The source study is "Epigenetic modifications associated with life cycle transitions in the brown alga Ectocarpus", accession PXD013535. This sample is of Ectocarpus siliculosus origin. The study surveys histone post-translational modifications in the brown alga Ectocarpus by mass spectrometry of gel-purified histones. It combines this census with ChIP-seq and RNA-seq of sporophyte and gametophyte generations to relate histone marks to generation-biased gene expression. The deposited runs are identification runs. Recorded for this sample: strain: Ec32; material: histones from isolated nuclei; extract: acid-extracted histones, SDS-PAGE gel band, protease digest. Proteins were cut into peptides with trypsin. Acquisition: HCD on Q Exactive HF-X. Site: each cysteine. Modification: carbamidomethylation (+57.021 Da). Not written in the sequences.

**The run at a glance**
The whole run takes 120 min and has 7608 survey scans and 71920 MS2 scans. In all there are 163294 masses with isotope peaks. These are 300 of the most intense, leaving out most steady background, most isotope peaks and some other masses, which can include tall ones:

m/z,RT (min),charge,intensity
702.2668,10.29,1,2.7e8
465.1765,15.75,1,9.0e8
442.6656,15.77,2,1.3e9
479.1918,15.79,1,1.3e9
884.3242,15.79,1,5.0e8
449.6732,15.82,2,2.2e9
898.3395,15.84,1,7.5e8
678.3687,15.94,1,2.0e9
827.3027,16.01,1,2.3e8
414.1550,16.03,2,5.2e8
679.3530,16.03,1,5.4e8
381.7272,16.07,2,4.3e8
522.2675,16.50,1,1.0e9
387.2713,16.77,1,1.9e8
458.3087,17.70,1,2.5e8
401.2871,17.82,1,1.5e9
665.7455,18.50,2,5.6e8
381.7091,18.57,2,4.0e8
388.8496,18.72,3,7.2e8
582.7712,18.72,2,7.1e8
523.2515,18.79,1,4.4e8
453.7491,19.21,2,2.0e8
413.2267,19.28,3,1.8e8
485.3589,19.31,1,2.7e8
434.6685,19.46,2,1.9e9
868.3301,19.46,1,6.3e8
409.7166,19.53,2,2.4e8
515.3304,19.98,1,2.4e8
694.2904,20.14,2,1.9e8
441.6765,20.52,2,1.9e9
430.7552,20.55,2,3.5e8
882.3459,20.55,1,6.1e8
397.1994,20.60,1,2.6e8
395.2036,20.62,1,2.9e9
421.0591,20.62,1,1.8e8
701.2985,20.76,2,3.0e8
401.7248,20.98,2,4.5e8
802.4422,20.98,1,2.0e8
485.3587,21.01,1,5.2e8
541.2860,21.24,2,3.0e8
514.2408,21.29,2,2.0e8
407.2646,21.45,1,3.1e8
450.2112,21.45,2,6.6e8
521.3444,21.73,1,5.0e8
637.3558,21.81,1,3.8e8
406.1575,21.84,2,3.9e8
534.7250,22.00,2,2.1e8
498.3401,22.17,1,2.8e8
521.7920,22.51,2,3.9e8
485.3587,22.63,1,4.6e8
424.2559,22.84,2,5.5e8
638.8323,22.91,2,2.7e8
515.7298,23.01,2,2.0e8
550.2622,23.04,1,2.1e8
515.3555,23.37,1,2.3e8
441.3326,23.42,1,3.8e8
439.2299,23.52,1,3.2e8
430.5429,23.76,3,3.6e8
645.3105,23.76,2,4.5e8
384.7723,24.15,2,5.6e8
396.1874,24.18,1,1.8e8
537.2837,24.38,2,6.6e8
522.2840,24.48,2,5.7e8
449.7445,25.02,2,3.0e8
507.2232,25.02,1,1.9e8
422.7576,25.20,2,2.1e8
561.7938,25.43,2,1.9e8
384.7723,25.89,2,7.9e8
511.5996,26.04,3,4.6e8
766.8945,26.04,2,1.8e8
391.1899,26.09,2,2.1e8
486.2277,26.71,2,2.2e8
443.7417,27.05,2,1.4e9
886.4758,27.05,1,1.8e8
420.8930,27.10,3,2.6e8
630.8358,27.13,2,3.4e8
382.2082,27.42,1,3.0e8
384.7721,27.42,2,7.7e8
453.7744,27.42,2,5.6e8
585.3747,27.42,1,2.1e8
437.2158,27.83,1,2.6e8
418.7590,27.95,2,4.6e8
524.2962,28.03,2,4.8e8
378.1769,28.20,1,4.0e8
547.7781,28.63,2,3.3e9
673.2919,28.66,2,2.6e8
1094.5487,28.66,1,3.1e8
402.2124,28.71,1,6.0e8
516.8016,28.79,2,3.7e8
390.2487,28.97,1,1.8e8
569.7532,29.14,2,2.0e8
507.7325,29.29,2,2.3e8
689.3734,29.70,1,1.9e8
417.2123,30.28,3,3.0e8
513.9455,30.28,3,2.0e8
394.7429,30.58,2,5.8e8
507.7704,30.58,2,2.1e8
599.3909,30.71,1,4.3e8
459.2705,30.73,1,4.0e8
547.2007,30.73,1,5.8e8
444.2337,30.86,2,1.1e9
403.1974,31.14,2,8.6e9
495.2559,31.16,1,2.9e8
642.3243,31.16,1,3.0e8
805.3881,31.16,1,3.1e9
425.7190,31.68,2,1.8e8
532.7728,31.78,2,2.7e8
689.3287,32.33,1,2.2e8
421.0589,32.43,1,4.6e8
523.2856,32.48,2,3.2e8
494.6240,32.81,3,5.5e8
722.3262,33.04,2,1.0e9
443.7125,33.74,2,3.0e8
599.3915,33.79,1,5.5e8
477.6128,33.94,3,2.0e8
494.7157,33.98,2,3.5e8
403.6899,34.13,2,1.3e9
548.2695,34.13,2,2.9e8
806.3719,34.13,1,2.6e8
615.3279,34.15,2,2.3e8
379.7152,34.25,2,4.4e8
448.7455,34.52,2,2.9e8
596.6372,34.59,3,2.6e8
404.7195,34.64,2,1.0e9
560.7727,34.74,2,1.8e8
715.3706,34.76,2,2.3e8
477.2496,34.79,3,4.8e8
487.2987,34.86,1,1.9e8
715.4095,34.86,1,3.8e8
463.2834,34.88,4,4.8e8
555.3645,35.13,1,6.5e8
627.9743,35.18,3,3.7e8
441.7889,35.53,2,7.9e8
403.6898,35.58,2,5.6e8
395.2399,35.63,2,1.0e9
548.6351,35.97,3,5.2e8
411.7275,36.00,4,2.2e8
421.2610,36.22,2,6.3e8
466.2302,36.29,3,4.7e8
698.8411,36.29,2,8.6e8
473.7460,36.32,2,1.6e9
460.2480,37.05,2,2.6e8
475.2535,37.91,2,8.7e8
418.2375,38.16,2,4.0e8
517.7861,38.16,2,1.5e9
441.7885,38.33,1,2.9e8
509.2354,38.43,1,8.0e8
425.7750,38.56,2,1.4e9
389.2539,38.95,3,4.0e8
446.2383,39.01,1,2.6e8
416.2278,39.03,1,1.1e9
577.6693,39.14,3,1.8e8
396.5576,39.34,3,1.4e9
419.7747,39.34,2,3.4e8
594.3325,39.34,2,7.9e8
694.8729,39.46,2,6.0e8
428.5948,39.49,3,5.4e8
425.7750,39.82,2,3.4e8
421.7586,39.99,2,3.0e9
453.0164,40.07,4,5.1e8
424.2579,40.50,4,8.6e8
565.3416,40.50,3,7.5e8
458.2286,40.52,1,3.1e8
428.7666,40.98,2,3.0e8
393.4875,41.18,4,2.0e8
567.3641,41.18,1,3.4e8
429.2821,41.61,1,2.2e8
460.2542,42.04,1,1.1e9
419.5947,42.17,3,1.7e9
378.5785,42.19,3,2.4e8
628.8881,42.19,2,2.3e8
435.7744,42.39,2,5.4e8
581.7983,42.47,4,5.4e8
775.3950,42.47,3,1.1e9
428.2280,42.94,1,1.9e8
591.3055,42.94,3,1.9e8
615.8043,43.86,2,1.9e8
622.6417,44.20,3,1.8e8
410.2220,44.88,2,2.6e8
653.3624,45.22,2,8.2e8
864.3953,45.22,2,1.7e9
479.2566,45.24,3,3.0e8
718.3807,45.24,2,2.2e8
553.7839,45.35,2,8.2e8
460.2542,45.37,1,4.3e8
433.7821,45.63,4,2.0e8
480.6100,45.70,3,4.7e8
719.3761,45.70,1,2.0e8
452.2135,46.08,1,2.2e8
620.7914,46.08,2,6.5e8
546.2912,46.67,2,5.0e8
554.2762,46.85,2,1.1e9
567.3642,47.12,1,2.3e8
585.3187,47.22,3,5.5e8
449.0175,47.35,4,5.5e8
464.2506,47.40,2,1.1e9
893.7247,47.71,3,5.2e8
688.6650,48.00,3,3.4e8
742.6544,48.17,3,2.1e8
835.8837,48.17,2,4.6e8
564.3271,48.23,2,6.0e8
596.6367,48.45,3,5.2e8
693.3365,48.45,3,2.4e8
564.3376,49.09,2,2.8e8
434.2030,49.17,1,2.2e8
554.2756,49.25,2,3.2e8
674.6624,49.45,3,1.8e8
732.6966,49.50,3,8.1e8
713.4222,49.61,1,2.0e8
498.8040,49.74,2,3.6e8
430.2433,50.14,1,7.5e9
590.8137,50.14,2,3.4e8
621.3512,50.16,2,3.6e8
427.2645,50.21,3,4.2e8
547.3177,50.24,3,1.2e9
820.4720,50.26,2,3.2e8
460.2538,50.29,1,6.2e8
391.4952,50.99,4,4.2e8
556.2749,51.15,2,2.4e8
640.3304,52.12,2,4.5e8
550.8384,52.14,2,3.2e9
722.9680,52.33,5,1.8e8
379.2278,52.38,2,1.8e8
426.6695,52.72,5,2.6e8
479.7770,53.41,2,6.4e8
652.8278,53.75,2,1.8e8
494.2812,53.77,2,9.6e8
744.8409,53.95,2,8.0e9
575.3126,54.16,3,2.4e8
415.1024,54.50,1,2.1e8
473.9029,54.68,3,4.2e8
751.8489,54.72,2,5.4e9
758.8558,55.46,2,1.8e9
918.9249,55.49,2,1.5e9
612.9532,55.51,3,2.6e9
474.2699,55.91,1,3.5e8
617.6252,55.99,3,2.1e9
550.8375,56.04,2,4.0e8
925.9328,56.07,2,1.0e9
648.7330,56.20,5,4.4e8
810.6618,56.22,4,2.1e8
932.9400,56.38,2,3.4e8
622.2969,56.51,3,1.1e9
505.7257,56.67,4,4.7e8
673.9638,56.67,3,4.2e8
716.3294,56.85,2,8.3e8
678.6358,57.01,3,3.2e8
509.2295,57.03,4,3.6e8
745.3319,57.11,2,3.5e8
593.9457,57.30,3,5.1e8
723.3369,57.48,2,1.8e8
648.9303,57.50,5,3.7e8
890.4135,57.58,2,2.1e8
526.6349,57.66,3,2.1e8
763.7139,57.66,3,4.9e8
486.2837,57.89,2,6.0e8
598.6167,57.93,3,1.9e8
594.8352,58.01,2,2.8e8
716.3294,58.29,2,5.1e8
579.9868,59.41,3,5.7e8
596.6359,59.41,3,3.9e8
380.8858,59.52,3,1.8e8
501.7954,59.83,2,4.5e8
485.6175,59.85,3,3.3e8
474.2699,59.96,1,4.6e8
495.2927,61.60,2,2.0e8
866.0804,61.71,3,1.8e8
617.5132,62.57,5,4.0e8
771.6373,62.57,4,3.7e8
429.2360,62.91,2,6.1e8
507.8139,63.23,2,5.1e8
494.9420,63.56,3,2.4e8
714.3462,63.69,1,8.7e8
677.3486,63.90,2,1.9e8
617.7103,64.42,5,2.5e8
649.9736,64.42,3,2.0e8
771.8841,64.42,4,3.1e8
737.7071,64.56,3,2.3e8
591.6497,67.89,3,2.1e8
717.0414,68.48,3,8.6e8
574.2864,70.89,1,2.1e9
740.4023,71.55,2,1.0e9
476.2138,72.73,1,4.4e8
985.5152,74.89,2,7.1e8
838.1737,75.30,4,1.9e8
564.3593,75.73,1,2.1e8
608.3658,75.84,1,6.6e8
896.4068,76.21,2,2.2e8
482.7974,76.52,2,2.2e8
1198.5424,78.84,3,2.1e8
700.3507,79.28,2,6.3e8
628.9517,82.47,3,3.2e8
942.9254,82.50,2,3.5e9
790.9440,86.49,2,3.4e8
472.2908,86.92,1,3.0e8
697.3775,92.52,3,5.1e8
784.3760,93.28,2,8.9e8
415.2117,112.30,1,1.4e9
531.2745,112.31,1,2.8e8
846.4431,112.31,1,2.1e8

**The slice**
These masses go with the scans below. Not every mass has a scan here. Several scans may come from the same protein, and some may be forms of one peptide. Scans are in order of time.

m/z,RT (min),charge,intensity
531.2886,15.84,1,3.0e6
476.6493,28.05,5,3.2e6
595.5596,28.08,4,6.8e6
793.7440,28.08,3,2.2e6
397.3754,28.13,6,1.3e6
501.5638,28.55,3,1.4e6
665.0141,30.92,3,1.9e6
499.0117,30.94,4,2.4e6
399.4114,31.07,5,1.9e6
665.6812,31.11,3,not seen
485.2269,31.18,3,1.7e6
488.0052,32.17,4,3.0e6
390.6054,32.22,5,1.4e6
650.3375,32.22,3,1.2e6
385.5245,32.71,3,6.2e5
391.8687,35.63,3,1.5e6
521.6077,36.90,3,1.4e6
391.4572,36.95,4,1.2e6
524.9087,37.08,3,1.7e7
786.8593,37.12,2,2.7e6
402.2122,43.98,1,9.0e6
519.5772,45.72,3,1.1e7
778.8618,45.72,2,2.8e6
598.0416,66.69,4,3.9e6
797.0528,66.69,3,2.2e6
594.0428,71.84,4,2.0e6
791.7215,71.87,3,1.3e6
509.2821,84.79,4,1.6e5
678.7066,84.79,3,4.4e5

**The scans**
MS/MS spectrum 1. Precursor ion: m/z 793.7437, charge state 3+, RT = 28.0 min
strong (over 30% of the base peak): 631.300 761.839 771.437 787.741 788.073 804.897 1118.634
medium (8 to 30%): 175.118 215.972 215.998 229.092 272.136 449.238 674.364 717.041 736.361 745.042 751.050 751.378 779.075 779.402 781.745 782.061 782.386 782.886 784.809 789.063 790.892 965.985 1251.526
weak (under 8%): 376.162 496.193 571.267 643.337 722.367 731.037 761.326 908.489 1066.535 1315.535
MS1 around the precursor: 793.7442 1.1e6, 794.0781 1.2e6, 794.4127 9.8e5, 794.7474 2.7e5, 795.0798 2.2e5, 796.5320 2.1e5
Match: TEREGVGFNRDPIHPPKGSGTK (confidence 60%)
From: Cytochrome c oxidase subunit Vb (COX5b, D8LFS3), if the peptide is right
Fragment assignments:
internal RD	272.14
y5	449.24
b11^2+	631.30
b13^2+	736.36
y8	771.44
parent-H2O^3+	787.74
parent-NH3^3+	788.07
b14^2+	804.90
y9	908.49
b17^2+	965.99
b20^2+	1066.54
y11	1118.63

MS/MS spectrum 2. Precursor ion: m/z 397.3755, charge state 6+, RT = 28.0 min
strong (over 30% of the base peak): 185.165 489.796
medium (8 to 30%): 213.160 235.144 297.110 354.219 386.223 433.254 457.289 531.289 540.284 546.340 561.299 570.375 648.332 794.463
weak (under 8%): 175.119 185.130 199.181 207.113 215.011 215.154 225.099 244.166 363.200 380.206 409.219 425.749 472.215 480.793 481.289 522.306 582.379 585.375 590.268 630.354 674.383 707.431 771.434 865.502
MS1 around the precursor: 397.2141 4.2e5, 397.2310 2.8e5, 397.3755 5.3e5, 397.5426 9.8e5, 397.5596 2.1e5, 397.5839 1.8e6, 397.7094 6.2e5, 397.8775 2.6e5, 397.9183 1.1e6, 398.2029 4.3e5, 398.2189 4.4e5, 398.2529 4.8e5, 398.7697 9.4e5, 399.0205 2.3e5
Match: TEREGVGFNRDPIHPPKGSGTK (confidence 60%)
From: Cytochrome c oxidase subunit Vb (COX5b, D8LFS3), if the peptide is right
Fragment assignments:
y8^2+	386.22
y7	674.38
y8	771.43
Likely co-fragmented peptide: VILASHLGRPK [z=3] - b2 213.16, y2 244.17, y4 457.29, y5 570.38, y6 707.43, y7 794.46, y8 865.50

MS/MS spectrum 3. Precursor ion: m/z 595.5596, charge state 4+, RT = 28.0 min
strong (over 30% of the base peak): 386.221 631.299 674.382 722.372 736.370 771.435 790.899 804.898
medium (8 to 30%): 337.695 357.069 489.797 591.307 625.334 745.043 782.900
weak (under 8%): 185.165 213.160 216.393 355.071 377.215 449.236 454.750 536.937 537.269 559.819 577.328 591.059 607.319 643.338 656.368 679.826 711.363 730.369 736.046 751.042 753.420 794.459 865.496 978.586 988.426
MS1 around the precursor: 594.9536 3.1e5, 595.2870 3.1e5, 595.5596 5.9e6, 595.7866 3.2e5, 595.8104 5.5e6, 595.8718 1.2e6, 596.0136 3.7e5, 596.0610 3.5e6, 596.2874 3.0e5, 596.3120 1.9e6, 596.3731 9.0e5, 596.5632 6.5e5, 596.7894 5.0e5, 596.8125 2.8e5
Match: TEREGVGFNRDPIHPPKGSGTK (confidence 90%)
From: Cytochrome c oxidase subunit Vb (COX5b, D8LFS3)
Fragment assignments:
y7^2+	337.70
y8-H2O^2+	377.22
y8^2+	386.22
y5	449.24
y9^2+	454.75
b14^3+	536.94
b14^3+ M+1	537.27
y11^2+	559.82
y6	577.33
parent-H2O^4+	591.06
parent-NH3^4+	591.31
b11^2+	631.30
y7-H2O	656.37
y7	674.38
b12^2+	679.83
b20^3+	711.36
b13^2+	736.37
b21^3+	745.04
y8-H2O	753.42
y8	771.44
b14^2+	804.90

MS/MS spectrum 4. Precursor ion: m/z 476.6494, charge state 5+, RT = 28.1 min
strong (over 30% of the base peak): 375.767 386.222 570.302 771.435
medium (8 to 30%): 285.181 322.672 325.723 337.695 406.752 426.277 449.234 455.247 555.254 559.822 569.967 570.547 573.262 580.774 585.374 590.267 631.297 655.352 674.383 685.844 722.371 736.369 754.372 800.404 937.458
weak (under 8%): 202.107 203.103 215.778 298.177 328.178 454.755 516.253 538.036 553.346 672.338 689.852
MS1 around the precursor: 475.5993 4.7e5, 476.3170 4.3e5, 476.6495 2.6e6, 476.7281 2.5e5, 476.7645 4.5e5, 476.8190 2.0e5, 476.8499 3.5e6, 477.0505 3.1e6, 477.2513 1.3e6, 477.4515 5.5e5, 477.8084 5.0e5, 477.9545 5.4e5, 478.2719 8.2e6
The same neutral mass as scan 3, in a different charge state and at about the same time. Recurring here: that scan's b13^2+, y5, y7, y7^2+, y8, y8^2+, y9^2+ and y11^2+.
Match: TEREGVGFNRDPIHPPKGSGTK (confidence 90%)
From: Cytochrome c oxidase subunit Vb (COX5b, D8LFS3)
Fragment assignments:
a2	203.10
y7^2+	337.70
y8^2+	386.22
y5	449.23
y9^2+	454.76
b5-H2O	555.25
y11^2+	559.82
y16^3+	569.97
y16^3+ M+1	570.30
b5	573.26
b11^2+	631.30
b6	672.34
y7	674.38
b13^2+	736.37
y8	771.44

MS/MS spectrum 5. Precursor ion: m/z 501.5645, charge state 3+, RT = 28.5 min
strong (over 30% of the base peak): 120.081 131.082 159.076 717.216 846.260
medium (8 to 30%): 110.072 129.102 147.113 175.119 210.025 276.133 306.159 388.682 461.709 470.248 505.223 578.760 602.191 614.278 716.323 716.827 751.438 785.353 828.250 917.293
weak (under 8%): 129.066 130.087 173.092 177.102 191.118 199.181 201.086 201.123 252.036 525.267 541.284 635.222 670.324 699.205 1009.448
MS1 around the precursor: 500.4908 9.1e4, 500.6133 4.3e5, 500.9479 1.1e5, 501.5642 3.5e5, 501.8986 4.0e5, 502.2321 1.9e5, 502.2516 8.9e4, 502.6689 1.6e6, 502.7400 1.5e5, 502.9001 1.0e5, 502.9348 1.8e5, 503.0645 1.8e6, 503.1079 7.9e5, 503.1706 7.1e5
Match: AGFAFSHDEAASHR (confidence 99%)
From: Uncharacterized protein (Esi_0222_0001, D8LIP6)
Fragment assignments:
immonium H	110.07
immonium F	120.08
b2	129.07
y1	175.12
b3	276.13
y8^2+	461.71
y4	470.25
y9^2+	505.22
y5	541.28
y10^2+	578.76
y11^2+	614.28
y6	670.32
y13^2+	716.32
y13^2+ M+1	716.83
y7	785.35
y9	1009.45

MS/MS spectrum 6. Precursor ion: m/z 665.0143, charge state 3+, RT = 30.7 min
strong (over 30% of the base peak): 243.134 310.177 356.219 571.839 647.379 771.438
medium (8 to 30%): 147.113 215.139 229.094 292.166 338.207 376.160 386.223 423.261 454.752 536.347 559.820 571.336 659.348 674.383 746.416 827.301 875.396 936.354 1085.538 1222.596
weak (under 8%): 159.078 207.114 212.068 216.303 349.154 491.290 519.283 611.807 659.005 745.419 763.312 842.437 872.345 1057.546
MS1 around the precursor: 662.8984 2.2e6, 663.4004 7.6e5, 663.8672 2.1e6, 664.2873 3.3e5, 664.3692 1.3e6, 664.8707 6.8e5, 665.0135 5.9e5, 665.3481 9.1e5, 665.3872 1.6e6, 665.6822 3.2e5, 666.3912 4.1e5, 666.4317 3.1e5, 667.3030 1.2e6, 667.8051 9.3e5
Relative to scan 3, this peptide measures about 386.19 Da lighter. The peaks in common include scan 3's y7, y8, y8^2+, y9^2+ and y11^2+. Moved by the same mass, divided by the ion's charge: that scan's b14^2+ to 611.81 (b11^2+ here).
Match: EGVGFNRDPIHPPKGSGTK (confidence 90%)
From: Cytochrome c oxidase subunit Vb (COX5b, D8LFS3)
Fragment assignments:
y1	147.11
a2	159.08
y8^2+	386.22
y9^2+	454.75
y11^2+	559.82
b11^2+	611.81
parent-H2O^3+	659.01
y7	674.38
y8	771.44
b8	875.40
a10	1057.55
b10	1085.54
b11	1222.60

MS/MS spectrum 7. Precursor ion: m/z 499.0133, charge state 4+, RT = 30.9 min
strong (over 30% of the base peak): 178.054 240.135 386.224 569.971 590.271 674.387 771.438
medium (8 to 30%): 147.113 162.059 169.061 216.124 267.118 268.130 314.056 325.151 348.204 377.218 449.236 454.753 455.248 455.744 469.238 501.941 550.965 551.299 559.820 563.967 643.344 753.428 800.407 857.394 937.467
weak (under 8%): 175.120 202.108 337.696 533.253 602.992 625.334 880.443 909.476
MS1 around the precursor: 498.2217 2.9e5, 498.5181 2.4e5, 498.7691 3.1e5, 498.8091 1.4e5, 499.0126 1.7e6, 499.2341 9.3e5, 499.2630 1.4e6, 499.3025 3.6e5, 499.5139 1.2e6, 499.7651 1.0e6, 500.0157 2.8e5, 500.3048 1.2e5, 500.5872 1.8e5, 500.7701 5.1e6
The same neutral mass as scan 6, in a different charge state and at about the same time. The peaks in common include scan 6's y1, y7, y8, y8^2+, y9^2+ and y11^2+.
Match: EGVGFNRDPIHPPKGSGTK (confidence 99%)
From: Cytochrome c oxidase subunit Vb (COX5b, D8LFS3)
Fragment assignments:
y1	147.11
b2-H2O	169.06
b3-H2O	268.13
b4-H2O	325.15
y7^2+	337.70
internal PIH	348.20
y8-H2O^2+	377.22
y8^2+	386.22
y5	449.24
y9^2+	454.75
y14^3+	501.94
y15^3+	550.97
y15^3+ M+1	551.30
y11^2+	559.82
y16^3+	569.97
y17^3+	602.99
y7	674.39
y8-H2O	753.43
y8	771.44
b8-H2O	857.39

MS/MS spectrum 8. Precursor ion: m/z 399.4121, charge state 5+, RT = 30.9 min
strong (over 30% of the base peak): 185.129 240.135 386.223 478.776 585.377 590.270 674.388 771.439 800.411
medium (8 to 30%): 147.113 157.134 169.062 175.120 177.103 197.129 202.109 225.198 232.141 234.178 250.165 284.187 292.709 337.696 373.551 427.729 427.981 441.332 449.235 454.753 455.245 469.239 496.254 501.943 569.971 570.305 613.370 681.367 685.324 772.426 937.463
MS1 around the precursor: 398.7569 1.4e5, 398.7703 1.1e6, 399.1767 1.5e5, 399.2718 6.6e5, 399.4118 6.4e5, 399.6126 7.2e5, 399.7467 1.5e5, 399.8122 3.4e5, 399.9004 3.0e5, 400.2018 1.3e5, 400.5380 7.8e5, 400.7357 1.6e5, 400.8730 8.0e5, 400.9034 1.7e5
Same neutral mass as scan 7, in a different charge state and at about the same time. Recurring here: scan 7's y5, y7, y7^2+, y8, y8^2+, y9^2+, y14^3+ and y16^3+.
Match: EGVGFNRDPIHPPKGSGTK (confidence 90%)
From: Cytochrome c oxidase subunit Vb (COX5b, D8LFS3)
Fragment assignments:
y1	147.11
b2-H2O	169.06
y7^2+	337.70
y11^3+	373.55
y8^2+	386.22
y5	449.24
y9^2+	454.75
y14^3+	501.94
y16^3+	569.97
y16^3+ M+1	570.31
y7	674.39
y8	771.44

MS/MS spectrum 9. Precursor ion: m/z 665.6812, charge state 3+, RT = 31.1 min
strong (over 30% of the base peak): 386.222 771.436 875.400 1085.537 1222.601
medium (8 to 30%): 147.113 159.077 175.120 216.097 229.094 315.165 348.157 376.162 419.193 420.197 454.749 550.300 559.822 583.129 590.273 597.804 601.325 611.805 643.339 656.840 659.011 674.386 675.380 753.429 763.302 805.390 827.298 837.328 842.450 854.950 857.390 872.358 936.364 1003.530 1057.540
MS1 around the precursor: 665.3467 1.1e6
Match: EGVGFNRDPIHPPKGSGTK selected as M+2 (confidence 90%)
From: Cytochrome c oxidase subunit Vb (COX5b, D8LFS3)
Fragment assignments:
y1	147.11
a2	159.08
y8^2+	386.22
y9^2+	454.75
y11^2+	559.82
b11^2+	611.81
parent-H2O^3+	659.01
y7	674.39
y8-H2O	753.43
y8	771.44
b8-H2O	857.39
b8	875.40
a10	1057.54
b10	1085.54
b11	1222.60

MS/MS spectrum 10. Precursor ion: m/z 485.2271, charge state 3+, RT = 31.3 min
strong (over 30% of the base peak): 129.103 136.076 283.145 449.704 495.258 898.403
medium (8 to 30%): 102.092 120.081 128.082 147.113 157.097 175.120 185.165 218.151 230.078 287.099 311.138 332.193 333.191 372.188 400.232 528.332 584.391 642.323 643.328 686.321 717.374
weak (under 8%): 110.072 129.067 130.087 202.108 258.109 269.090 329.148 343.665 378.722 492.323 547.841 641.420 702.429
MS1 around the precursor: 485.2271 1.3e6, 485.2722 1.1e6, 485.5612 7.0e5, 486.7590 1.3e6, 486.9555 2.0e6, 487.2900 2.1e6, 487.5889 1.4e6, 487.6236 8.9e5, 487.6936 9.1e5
Match: GVGDGGIPDTHDTGR (confidence 85%)
From: Cytochrome c oxidase subunit Vb (COX5b, D8LFS3)
Fragment assignments:
immonium H	110.07
a2	129.10
b2	157.10
y1	175.12
internal GDG	230.08
internal GDGG	287.10
b4-H2O	311.14
b4	329.15
y3	333.19
y6^2+	343.67
y8^2+	449.70
y6	686.32
y8	898.40

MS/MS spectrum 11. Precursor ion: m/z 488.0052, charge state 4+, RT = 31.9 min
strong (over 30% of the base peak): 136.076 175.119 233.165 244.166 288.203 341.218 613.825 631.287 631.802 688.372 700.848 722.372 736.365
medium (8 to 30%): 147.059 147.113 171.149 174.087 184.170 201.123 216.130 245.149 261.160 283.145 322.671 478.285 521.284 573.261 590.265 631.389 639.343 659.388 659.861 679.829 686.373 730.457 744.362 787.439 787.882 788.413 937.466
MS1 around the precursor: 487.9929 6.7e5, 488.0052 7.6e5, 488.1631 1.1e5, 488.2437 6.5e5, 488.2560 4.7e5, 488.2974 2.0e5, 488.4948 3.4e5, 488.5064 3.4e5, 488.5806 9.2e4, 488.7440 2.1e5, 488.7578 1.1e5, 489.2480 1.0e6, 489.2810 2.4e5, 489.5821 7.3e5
Compared with scan 3, this peptide measures about 430.22 Da lighter. Recurring here: that scan's b12^2+ and b13^2+. Shifted by that mass: that scan's y6 to 147.11 (y1 here), y7 to 244.17 (y2 here), y8 to 341.22 (y3 here).
Match: TEREGVGFNRDPIHPPK (confidence 99%)
From: Cytochrome c oxidase subunit Vb (COX5b, D8LFS3)
Fragment assignments:
y1	147.11
y2	244.17
y3	341.22
y4	478.29
b5	573.26
y11^2+	639.34
b12^2+	679.83
b13^2+	736.37

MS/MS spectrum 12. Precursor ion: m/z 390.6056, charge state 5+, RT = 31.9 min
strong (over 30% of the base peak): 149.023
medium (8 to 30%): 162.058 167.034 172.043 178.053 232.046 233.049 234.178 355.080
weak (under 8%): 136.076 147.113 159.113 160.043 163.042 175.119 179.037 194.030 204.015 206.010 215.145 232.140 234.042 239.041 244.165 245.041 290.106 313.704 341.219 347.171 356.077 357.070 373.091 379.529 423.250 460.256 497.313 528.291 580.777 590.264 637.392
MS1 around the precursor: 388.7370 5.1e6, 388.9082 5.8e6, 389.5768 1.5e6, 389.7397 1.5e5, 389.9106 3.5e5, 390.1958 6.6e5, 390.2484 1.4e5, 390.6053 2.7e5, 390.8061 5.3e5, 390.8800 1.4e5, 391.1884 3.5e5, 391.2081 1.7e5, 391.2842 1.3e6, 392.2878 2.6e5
The same neutral mass as scan 11, at another charge and at about the same time. Shared peaks include that scan's y1, y2 and y3.
Match: TEREGVGFNRDPIHPPK (confidence 60%)
From: Cytochrome c oxidase subunit Vb (COX5b, D8LFS3), if the peptide is right
Fragment assignments:
y1	147.11
y2	244.17
y3	341.22
y9-H2O^2+	528.29

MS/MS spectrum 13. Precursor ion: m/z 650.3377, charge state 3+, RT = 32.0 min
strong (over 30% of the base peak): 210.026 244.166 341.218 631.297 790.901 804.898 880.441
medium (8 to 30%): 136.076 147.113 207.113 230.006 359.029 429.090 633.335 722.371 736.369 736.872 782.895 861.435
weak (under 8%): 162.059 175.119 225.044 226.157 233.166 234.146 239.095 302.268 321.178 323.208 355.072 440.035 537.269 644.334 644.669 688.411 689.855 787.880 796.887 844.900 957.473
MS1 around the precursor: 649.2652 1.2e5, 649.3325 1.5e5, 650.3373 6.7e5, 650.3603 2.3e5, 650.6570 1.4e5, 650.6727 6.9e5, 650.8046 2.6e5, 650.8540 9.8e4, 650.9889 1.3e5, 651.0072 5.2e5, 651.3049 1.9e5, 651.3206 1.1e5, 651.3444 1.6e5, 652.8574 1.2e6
The same neutral mass as scan 11, in a different charge state and at about the same time. Recurring here: scan 11's b13^2+, y1, y2 and y3.
Match: TEREGVGFNRDPIHPPK (confidence 90%)
From: Cytochrome c oxidase subunit Vb (COX5b, D8LFS3)
Fragment assignments:
y1	147.11
y2-H2O	226.16
y2	244.17
y3-H2O	323.21
y3	341.22
b11^2+	631.30
parent-H2O^3+	644.33
parent-H2O^3+ M+1	644.67
y6	688.41
b13^2+	736.37
b13^2+ M+1	736.87
b14^2+	804.90

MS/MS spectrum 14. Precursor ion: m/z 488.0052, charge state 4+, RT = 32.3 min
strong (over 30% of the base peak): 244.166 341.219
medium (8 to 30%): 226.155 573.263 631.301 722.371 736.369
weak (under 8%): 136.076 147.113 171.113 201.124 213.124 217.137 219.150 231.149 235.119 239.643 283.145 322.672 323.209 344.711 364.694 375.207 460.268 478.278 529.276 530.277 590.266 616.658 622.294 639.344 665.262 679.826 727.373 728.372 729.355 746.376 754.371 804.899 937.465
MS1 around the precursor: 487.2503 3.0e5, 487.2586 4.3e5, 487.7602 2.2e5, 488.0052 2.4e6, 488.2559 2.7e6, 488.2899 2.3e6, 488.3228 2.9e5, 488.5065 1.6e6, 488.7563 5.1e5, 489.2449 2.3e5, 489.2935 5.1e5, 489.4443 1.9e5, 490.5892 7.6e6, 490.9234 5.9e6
Same precursor as scan 11 and at about the same time. The peaks in common include that scan's b5, b12^2+, b13^2+, y1, y2, y3, y4 and y11^2+.
Match: TEREGVGFNRDPIHPPK (confidence 99%)
From: Cytochrome c oxidase subunit Vb (COX5b, D8LFS3)
Fragment assignments:
y1	147.11
y3^2+	171.11
y2-H2O	226.16
internal HP	235.12
y4^2+	239.64
y2	244.17
y3-H2O	323.21
y3	341.22
y6^2+	344.71
y4-H2O	460.27
y4	478.28
b5	573.26
y16^3+	616.66
b11-H2O^2+	622.29
b11^2+	631.30
y11^2+	639.34
b12^2+	679.83
b7	729.36
b13^2+	736.37
b14^2+	804.90

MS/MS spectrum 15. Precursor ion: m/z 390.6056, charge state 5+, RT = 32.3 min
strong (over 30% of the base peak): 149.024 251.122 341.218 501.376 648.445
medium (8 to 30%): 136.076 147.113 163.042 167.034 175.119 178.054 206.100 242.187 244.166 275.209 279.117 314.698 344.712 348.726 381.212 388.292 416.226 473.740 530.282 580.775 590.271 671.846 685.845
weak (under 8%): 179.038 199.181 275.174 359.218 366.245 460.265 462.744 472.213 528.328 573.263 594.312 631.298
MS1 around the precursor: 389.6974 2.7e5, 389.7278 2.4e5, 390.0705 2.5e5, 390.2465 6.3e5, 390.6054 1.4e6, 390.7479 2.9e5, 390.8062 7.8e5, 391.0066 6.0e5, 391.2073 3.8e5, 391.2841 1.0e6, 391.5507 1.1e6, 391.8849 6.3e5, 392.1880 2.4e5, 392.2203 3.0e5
The same neutral mass as scan 11, in a different charge state and at about the same time. The peaks in common include scan 11's b5, y1, y2 and y3.
Match: TEREGVGFNRDPIHPPK (confidence 90%)
From: Cytochrome c oxidase subunit Vb (COX5b, D8LFS3)
Fragment assignments:
y1	147.11
y2	244.17
y3	341.22
y6^2+	344.71
y4-H2O	460.27
b5	573.26
b11^2+	631.30

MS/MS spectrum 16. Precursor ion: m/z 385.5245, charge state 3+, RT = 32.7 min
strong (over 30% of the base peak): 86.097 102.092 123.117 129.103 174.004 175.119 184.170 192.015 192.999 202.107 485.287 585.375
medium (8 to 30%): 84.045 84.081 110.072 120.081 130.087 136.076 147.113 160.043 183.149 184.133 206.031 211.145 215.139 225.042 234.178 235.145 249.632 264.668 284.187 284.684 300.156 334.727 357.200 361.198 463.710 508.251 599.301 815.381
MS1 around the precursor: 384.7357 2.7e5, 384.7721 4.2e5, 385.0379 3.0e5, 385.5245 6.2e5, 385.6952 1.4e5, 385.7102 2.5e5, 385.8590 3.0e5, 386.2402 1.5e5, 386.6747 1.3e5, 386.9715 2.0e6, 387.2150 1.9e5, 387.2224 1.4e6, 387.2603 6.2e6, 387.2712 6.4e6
Match: not identified

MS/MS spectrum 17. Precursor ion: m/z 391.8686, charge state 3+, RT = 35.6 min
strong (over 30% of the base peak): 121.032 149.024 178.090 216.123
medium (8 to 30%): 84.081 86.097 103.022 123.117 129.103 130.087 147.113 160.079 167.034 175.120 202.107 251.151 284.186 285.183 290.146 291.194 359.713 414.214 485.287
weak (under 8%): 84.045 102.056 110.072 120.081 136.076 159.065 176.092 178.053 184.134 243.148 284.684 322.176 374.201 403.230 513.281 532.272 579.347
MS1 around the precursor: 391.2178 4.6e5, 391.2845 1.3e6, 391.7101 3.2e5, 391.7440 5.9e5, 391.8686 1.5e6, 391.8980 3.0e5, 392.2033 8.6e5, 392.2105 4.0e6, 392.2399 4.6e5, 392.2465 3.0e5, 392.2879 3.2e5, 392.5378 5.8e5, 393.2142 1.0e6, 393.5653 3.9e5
Match: LHYVEEIDR (confidence 90%)
From: Cytochrome c oxidase subunit Vb (COX5b, D8LFS3)
Fragment assignments:
immonium E-H2O	84.05
immonium L/I	86.10
immonium E	102.06
immonium H	110.07
immonium Y	136.08
y1	175.12
b2	251.15
y2	290.15
y3	403.23
b3	414.21
a4	485.29
b4	513.28
y4	532.27

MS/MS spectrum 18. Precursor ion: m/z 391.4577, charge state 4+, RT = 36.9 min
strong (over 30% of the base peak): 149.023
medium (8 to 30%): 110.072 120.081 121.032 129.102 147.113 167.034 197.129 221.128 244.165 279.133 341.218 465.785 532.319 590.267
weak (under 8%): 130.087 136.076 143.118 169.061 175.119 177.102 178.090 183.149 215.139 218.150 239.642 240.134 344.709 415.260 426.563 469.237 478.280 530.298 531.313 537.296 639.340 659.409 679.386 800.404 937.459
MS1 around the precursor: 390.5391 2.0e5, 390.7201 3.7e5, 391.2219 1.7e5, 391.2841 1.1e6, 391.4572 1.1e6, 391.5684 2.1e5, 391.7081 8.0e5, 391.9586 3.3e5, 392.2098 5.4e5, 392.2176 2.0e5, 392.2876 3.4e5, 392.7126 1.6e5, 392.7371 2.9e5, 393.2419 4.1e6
Relative to scan 13, the neutral mass is about 386.19 Da lighter. Shared peaks include that scan's y1, y2 and y3.
Match: EGVGFNRDPIHPPK (confidence 99%)
From: Cytochrome c oxidase subunit Vb (COX5b, D8LFS3)
Fragment assignments:
immonium H	110.07
immonium F	120.08
y1-H2O	129.10
y1-NH3	130.09
y1	147.11
b2-H2O	169.06
y4^2+	239.64
y2	244.17
y3	341.22
y6^2+	344.71
y11^3+	426.56
y4	478.28
y9^2+	537.30
y11^2+	639.34

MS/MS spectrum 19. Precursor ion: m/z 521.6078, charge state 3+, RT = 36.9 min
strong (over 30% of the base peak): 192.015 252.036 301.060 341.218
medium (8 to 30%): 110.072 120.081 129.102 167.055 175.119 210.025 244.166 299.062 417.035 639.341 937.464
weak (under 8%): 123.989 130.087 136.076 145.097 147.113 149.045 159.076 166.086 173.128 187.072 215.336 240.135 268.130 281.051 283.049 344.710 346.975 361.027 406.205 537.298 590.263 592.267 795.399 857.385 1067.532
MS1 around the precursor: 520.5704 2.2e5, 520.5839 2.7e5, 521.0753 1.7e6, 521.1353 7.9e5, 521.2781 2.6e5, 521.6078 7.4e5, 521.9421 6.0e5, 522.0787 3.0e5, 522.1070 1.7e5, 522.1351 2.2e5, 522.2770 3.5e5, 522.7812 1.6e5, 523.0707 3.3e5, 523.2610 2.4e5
The same neutral mass as scan 18, in a different charge state and at about the same time. Recurring here: scan 18's y1, y2, y3, y6^2+, y9^2+ and y11^2+.
Match: EGVGFNRDPIHPPK (confidence 99%)
From: Cytochrome c oxidase subunit Vb (COX5b, D8LFS3)
Fragment assignments:
immonium H	110.07
immonium F	120.08
y1-H2O	129.10
y1-NH3	130.09
y1	147.11
a2	159.08
b2	187.07
y2	244.17
b3-H2O	268.13
y3	341.22
y6^2+	344.71
y9^2+	537.30
y11^2+	639.34
b8-H2O	857.39
b10-H2O	1067.53

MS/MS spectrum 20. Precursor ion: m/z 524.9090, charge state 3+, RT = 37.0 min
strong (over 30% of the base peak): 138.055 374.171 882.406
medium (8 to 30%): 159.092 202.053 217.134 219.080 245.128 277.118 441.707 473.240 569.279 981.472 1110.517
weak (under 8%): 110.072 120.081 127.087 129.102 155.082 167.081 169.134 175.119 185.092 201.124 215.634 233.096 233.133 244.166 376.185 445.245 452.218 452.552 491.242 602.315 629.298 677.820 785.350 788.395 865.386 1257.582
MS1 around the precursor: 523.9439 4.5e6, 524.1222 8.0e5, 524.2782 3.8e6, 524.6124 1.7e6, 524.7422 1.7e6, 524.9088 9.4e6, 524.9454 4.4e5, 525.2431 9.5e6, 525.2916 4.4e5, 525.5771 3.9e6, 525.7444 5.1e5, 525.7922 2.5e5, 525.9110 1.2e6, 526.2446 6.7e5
Match: AM[Oxidation]PFEVPSEHQER (confidence 99%)
From: Cytochrome c oxidase subunit Vb (COX5b, D8LFS3)
Fragment assignments:
immonium H	110.07
immonium F	120.08
b2-CH4SO	155.08
y1	175.12
b2	219.08
internal PFE	374.17
internal FEV	376.19
y7^2+	441.71
y11^3+	452.22
y11^3+ M+1	452.55
internal PFEV	473.24
y8^2+	491.24
y4	569.28
y10^2+	629.30
y11^2+	677.82
y6	785.35
y7-NH3	865.39
y7	882.41
y8	981.47
y9	1110.52
y10	1257.58

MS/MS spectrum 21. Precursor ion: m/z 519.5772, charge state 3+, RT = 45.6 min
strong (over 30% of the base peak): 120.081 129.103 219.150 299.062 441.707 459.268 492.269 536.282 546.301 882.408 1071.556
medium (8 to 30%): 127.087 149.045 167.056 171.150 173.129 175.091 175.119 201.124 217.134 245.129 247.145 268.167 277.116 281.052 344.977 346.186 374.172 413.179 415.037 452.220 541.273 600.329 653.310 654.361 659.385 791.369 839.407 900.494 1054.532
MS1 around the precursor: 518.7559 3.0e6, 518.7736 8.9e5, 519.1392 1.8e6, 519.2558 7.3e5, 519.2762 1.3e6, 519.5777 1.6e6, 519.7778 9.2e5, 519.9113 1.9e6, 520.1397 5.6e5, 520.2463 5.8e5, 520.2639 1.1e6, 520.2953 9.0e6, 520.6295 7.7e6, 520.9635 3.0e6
Against scan 20, this peptide measures about 16.00 Da lighter. Shared peaks include scan 20's y1, y7, y7^2+ and y11^3+.
Match: AMPFEVPSEHQER (confidence 60%)
From: Cytochrome c oxidase subunit Vb (COX5b, D8LFS3), if the peptide is right
Fragment assignments:
immonium F	120.08
a2	175.09
y1	175.12
y7^2+	441.71
y11^3+	452.22
y7	882.41
Likely co-fragmented peptide: VFIKPGSGNISINGR [z=3] - b2 247.15, y3 346.19, y4 459.27, y5 546.30, y6 659.39, b9 900.49, y11 1071.56

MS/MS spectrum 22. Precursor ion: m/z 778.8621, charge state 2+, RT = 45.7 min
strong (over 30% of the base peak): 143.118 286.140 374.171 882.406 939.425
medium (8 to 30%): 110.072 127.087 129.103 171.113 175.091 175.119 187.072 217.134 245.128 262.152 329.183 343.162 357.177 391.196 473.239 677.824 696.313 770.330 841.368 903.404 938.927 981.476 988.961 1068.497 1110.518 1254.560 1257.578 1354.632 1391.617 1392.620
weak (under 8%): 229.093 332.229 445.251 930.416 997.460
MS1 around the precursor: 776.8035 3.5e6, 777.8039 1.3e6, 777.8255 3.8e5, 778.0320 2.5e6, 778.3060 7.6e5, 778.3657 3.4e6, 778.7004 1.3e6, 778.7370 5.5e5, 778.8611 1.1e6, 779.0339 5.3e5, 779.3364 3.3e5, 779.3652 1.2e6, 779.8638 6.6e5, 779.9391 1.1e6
Relative to scan 20, this peptide measures about 16.00 Da lighter. The peaks in common include that scan's y1, y7, y8, y9, y10 and y11^2+.
Match: AMPFEVPSEHQER (confidence 99%)
From: Cytochrome c oxidase subunit Vb (COX5b, D8LFS3)
Fragment assignments:
immonium H	110.07
a2	175.09
y1	175.12
internal PFE	374.17
internal PFEV	473.24
y11^2+	677.82
y7	882.41
y8	981.48
y9	1110.52
y10	1257.58
y11	1354.63
Likely co-fragmented peptide: GIDAVAGTNAAHGEAGVAYTDESR [z=3] - b2 171.11, y2 262.15, b3 286.14, b4 357.18, y3 391.20, y6 770.33, y7 841.37, y9 997.46, y10 1068.50, y12 1254.56, y13 1391.62

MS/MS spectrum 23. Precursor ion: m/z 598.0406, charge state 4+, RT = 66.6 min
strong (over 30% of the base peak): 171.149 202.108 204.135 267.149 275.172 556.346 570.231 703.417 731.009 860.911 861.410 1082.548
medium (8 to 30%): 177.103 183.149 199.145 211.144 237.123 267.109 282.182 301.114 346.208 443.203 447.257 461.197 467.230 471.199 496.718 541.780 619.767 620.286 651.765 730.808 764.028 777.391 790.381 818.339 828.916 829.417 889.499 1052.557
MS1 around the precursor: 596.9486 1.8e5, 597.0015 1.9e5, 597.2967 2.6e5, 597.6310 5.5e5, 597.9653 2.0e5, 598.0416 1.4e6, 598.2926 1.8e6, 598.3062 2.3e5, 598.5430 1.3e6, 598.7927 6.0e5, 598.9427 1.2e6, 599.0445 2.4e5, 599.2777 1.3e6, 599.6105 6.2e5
Match: VVGFEHPESHAM[Oxidation]YWFPLAAGK (confidence 99%)
From: Cytochrome c oxidase subunit Vb (COX5b, D8LFS3)
Fragment assignments:
a2	171.15
internal PL-CO	183.15
b2	199.15
y2	204.14
internal PL	211.14
internal EH	267.11
y3	275.17
internal PLA	282.18
y4	346.21
internal GFEH	471.20
y6	556.35
y7	703.42
y19^3+	731.01
y20^3+	764.03
y15-CH4SO^2+	828.92
y15-CH4SO^2+ M+1	829.42
y15^2+	860.91
y15^2+ M+1	861.41
y8	889.50
y9	1052.56

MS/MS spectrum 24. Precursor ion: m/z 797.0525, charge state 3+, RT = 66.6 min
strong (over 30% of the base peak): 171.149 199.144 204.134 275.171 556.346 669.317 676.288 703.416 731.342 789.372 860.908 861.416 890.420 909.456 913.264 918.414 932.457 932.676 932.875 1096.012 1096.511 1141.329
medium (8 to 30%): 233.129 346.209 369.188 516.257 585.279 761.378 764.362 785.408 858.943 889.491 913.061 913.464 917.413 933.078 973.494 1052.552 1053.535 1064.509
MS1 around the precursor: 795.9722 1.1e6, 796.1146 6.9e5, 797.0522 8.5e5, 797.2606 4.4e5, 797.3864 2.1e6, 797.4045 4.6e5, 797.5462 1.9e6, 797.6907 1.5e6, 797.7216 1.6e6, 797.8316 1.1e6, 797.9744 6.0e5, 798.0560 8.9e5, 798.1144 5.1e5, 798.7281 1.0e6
The same neutral mass as scan 23, in a different charge state and at about the same time. Recurring here: that scan's y2, y3, y4, y6, y7, y8, y9 and y15^2+.
Match: VVGFEHPESHAM[Oxidation]YWFPLAAGK (confidence 90%)
From: Cytochrome c oxidase subunit Vb (COX5b, D8LFS3)
Fragment assignments:
a2	171.15
b2	199.14
y2	204.13
y3	275.17
y4	346.21
y6	556.35
y7	703.42
y15^2+	860.91
y15^2+ M+1	861.42
y8	889.49
b15^2+	917.41
y9	1052.55
y19^2+	1096.01
y19^2+ M+1	1096.51

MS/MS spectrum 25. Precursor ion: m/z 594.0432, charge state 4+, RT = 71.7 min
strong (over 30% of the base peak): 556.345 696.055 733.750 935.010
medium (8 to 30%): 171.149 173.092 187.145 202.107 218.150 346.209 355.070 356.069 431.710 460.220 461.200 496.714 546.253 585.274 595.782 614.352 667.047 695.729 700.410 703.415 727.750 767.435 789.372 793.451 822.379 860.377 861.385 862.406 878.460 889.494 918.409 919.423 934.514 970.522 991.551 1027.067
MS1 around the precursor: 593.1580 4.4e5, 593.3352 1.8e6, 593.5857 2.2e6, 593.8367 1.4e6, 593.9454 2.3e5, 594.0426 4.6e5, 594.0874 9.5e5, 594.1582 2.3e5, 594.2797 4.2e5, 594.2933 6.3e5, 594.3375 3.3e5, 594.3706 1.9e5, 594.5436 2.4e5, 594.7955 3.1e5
Against scan 23, this peptide measures about 15.99 Da lighter. Shared peaks include that scan's y4, y6, y7 and y8.
Match: VVGFEHPESHAMYWFPLAAGK (confidence 90%)
From: Cytochrome c oxidase subunit Vb (COX5b, D8LFS3)
Fragment assignments:
a2	171.15
y4	346.21
y6	556.35
b11^2+	595.78
y7	703.42
y8	889.49

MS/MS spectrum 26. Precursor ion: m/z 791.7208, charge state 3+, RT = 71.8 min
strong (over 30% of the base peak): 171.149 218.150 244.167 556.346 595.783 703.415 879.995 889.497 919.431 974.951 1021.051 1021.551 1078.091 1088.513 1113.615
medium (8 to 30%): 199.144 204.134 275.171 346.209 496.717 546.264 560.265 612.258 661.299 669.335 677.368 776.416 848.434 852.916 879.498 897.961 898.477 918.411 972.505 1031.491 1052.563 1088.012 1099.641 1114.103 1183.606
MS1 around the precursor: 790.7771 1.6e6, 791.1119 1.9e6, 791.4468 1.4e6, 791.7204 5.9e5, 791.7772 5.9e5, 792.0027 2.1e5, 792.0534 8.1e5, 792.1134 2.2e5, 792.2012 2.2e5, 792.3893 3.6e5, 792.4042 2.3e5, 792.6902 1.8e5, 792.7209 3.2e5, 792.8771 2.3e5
Same neutral mass as scan 25, at another charge and at about the same time. Shared peaks include scan 25's b11^2+, y4, y6, y7 and y8.
Match: VVGFEHPESHAMYWFPLAAGK (confidence 99%)
From: Cytochrome c oxidase subunit Vb (COX5b, D8LFS3)
Fragment assignments:
a2	171.15
b2	199.14
y2	204.13
y3	275.17
y4	346.21
y6	556.35
b10^2+	560.27
b11^2+	595.78
b12^2+	661.30
b6	669.34
y7	703.42
y15^2+	852.92
y8	889.50
y9	1052.56
y19^2+	1088.01
y19^2+ M+1	1088.51
y10	1183.61

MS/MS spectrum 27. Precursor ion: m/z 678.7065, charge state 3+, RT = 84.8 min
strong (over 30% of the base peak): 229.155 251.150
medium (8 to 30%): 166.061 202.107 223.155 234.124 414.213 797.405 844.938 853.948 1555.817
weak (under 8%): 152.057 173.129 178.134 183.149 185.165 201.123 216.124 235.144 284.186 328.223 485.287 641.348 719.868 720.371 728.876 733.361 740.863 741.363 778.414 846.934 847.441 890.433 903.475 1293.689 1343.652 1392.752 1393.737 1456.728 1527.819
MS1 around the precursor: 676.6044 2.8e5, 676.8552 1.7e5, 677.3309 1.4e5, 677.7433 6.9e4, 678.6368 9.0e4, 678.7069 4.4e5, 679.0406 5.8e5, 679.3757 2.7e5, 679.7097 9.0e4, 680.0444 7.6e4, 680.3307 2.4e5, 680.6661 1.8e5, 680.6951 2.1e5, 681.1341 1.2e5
Match: LHYVEEIDRYFKLVPL (confidence 90%)
From: Cytochrome c oxidase subunit Vb (COX5b, D8LFS3)
Fragment assignments:
a2	223.16
y2	229.16
b2	251.15
y3	328.22
b3	414.21
b11^2+	733.36
b12^2+	797.41
b13-H2O^2+	844.94
b13^2+	853.95
b14^2+	903.48

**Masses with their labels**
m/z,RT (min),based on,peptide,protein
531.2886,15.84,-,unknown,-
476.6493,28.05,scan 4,TEREGVGFNRDPIHPPKGSGTK,COX5b
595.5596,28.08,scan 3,TEREGVGFNRDPIHPPKGSGTK,COX5b
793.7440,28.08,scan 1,TEREGVGFNRDPIHPPKGSGTK (uncertain),"COX5b, if the peptide is right"
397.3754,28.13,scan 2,TEREGVGFNRDPIHPPKGSGTK (uncertain),"COX5b, if the peptide is right"
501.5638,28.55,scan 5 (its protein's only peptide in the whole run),AGFAFSHDEAASHR,Uncharacterized protein (D8LIP6) (rests on one peptide)
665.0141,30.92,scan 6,EGVGFNRDPIHPPKGSGTK,COX5b
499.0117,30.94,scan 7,EGVGFNRDPIHPPKGSGTK,COX5b
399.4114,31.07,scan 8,EGVGFNRDPIHPPKGSGTK,COX5b
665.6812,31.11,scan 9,EGVGFNRDPIHPPKGSGTK selected as M+2,COX5b
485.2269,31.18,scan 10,GVGDGGIPDTHDTGR,COX5b
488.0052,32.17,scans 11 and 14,TEREGVGFNRDPIHPPK,COX5b
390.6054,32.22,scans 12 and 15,TEREGVGFNRDPIHPPK,COX5b
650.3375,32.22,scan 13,TEREGVGFNRDPIHPPK,COX5b
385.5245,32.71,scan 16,unknown,-
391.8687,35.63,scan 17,LHYVEEIDR,COX5b
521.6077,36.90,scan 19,EGVGFNRDPIHPPK,COX5b
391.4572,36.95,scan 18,EGVGFNRDPIHPPK,COX5b
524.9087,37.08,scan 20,AM[Oxidation]PFEVPSEHQER,COX5b
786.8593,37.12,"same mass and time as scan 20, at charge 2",AM[Oxidation]PFEVPSEHQER,COX5b
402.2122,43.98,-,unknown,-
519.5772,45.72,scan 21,AMPFEVPSEHQER (uncertain),"COX5b, if the peptide is right"
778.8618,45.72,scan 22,AMPFEVPSEHQER,COX5b
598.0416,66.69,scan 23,VVGFEHPESHAM[Oxidation]YWFPLAAGK,COX5b
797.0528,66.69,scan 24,VVGFEHPESHAM[Oxidation]YWFPLAAGK,COX5b
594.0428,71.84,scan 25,VVGFEHPESHAMYWFPLAAGK,COX5b
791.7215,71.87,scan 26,VVGFEHPESHAMYWFPLAAGK,COX5b
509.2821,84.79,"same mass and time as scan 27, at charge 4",LHYVEEIDRYFKLVPL,COX5b
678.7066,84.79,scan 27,LHYVEEIDRYFKLVPL,COX5b

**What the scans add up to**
- Scans 3, 4, 6, 7, 8, 9, 10, 11, 13, 14, 15, 17, 18, 19, 20, 22, 23, 24, 25, 26 and 27: 9 peptides of Cytochrome c oxidase subunit Vb (COX5b, D8LFS3). These scans cover residues 44-58 and 61-132 of its 132 residues. Scans 1, 2, 12 and 21 may belong here too.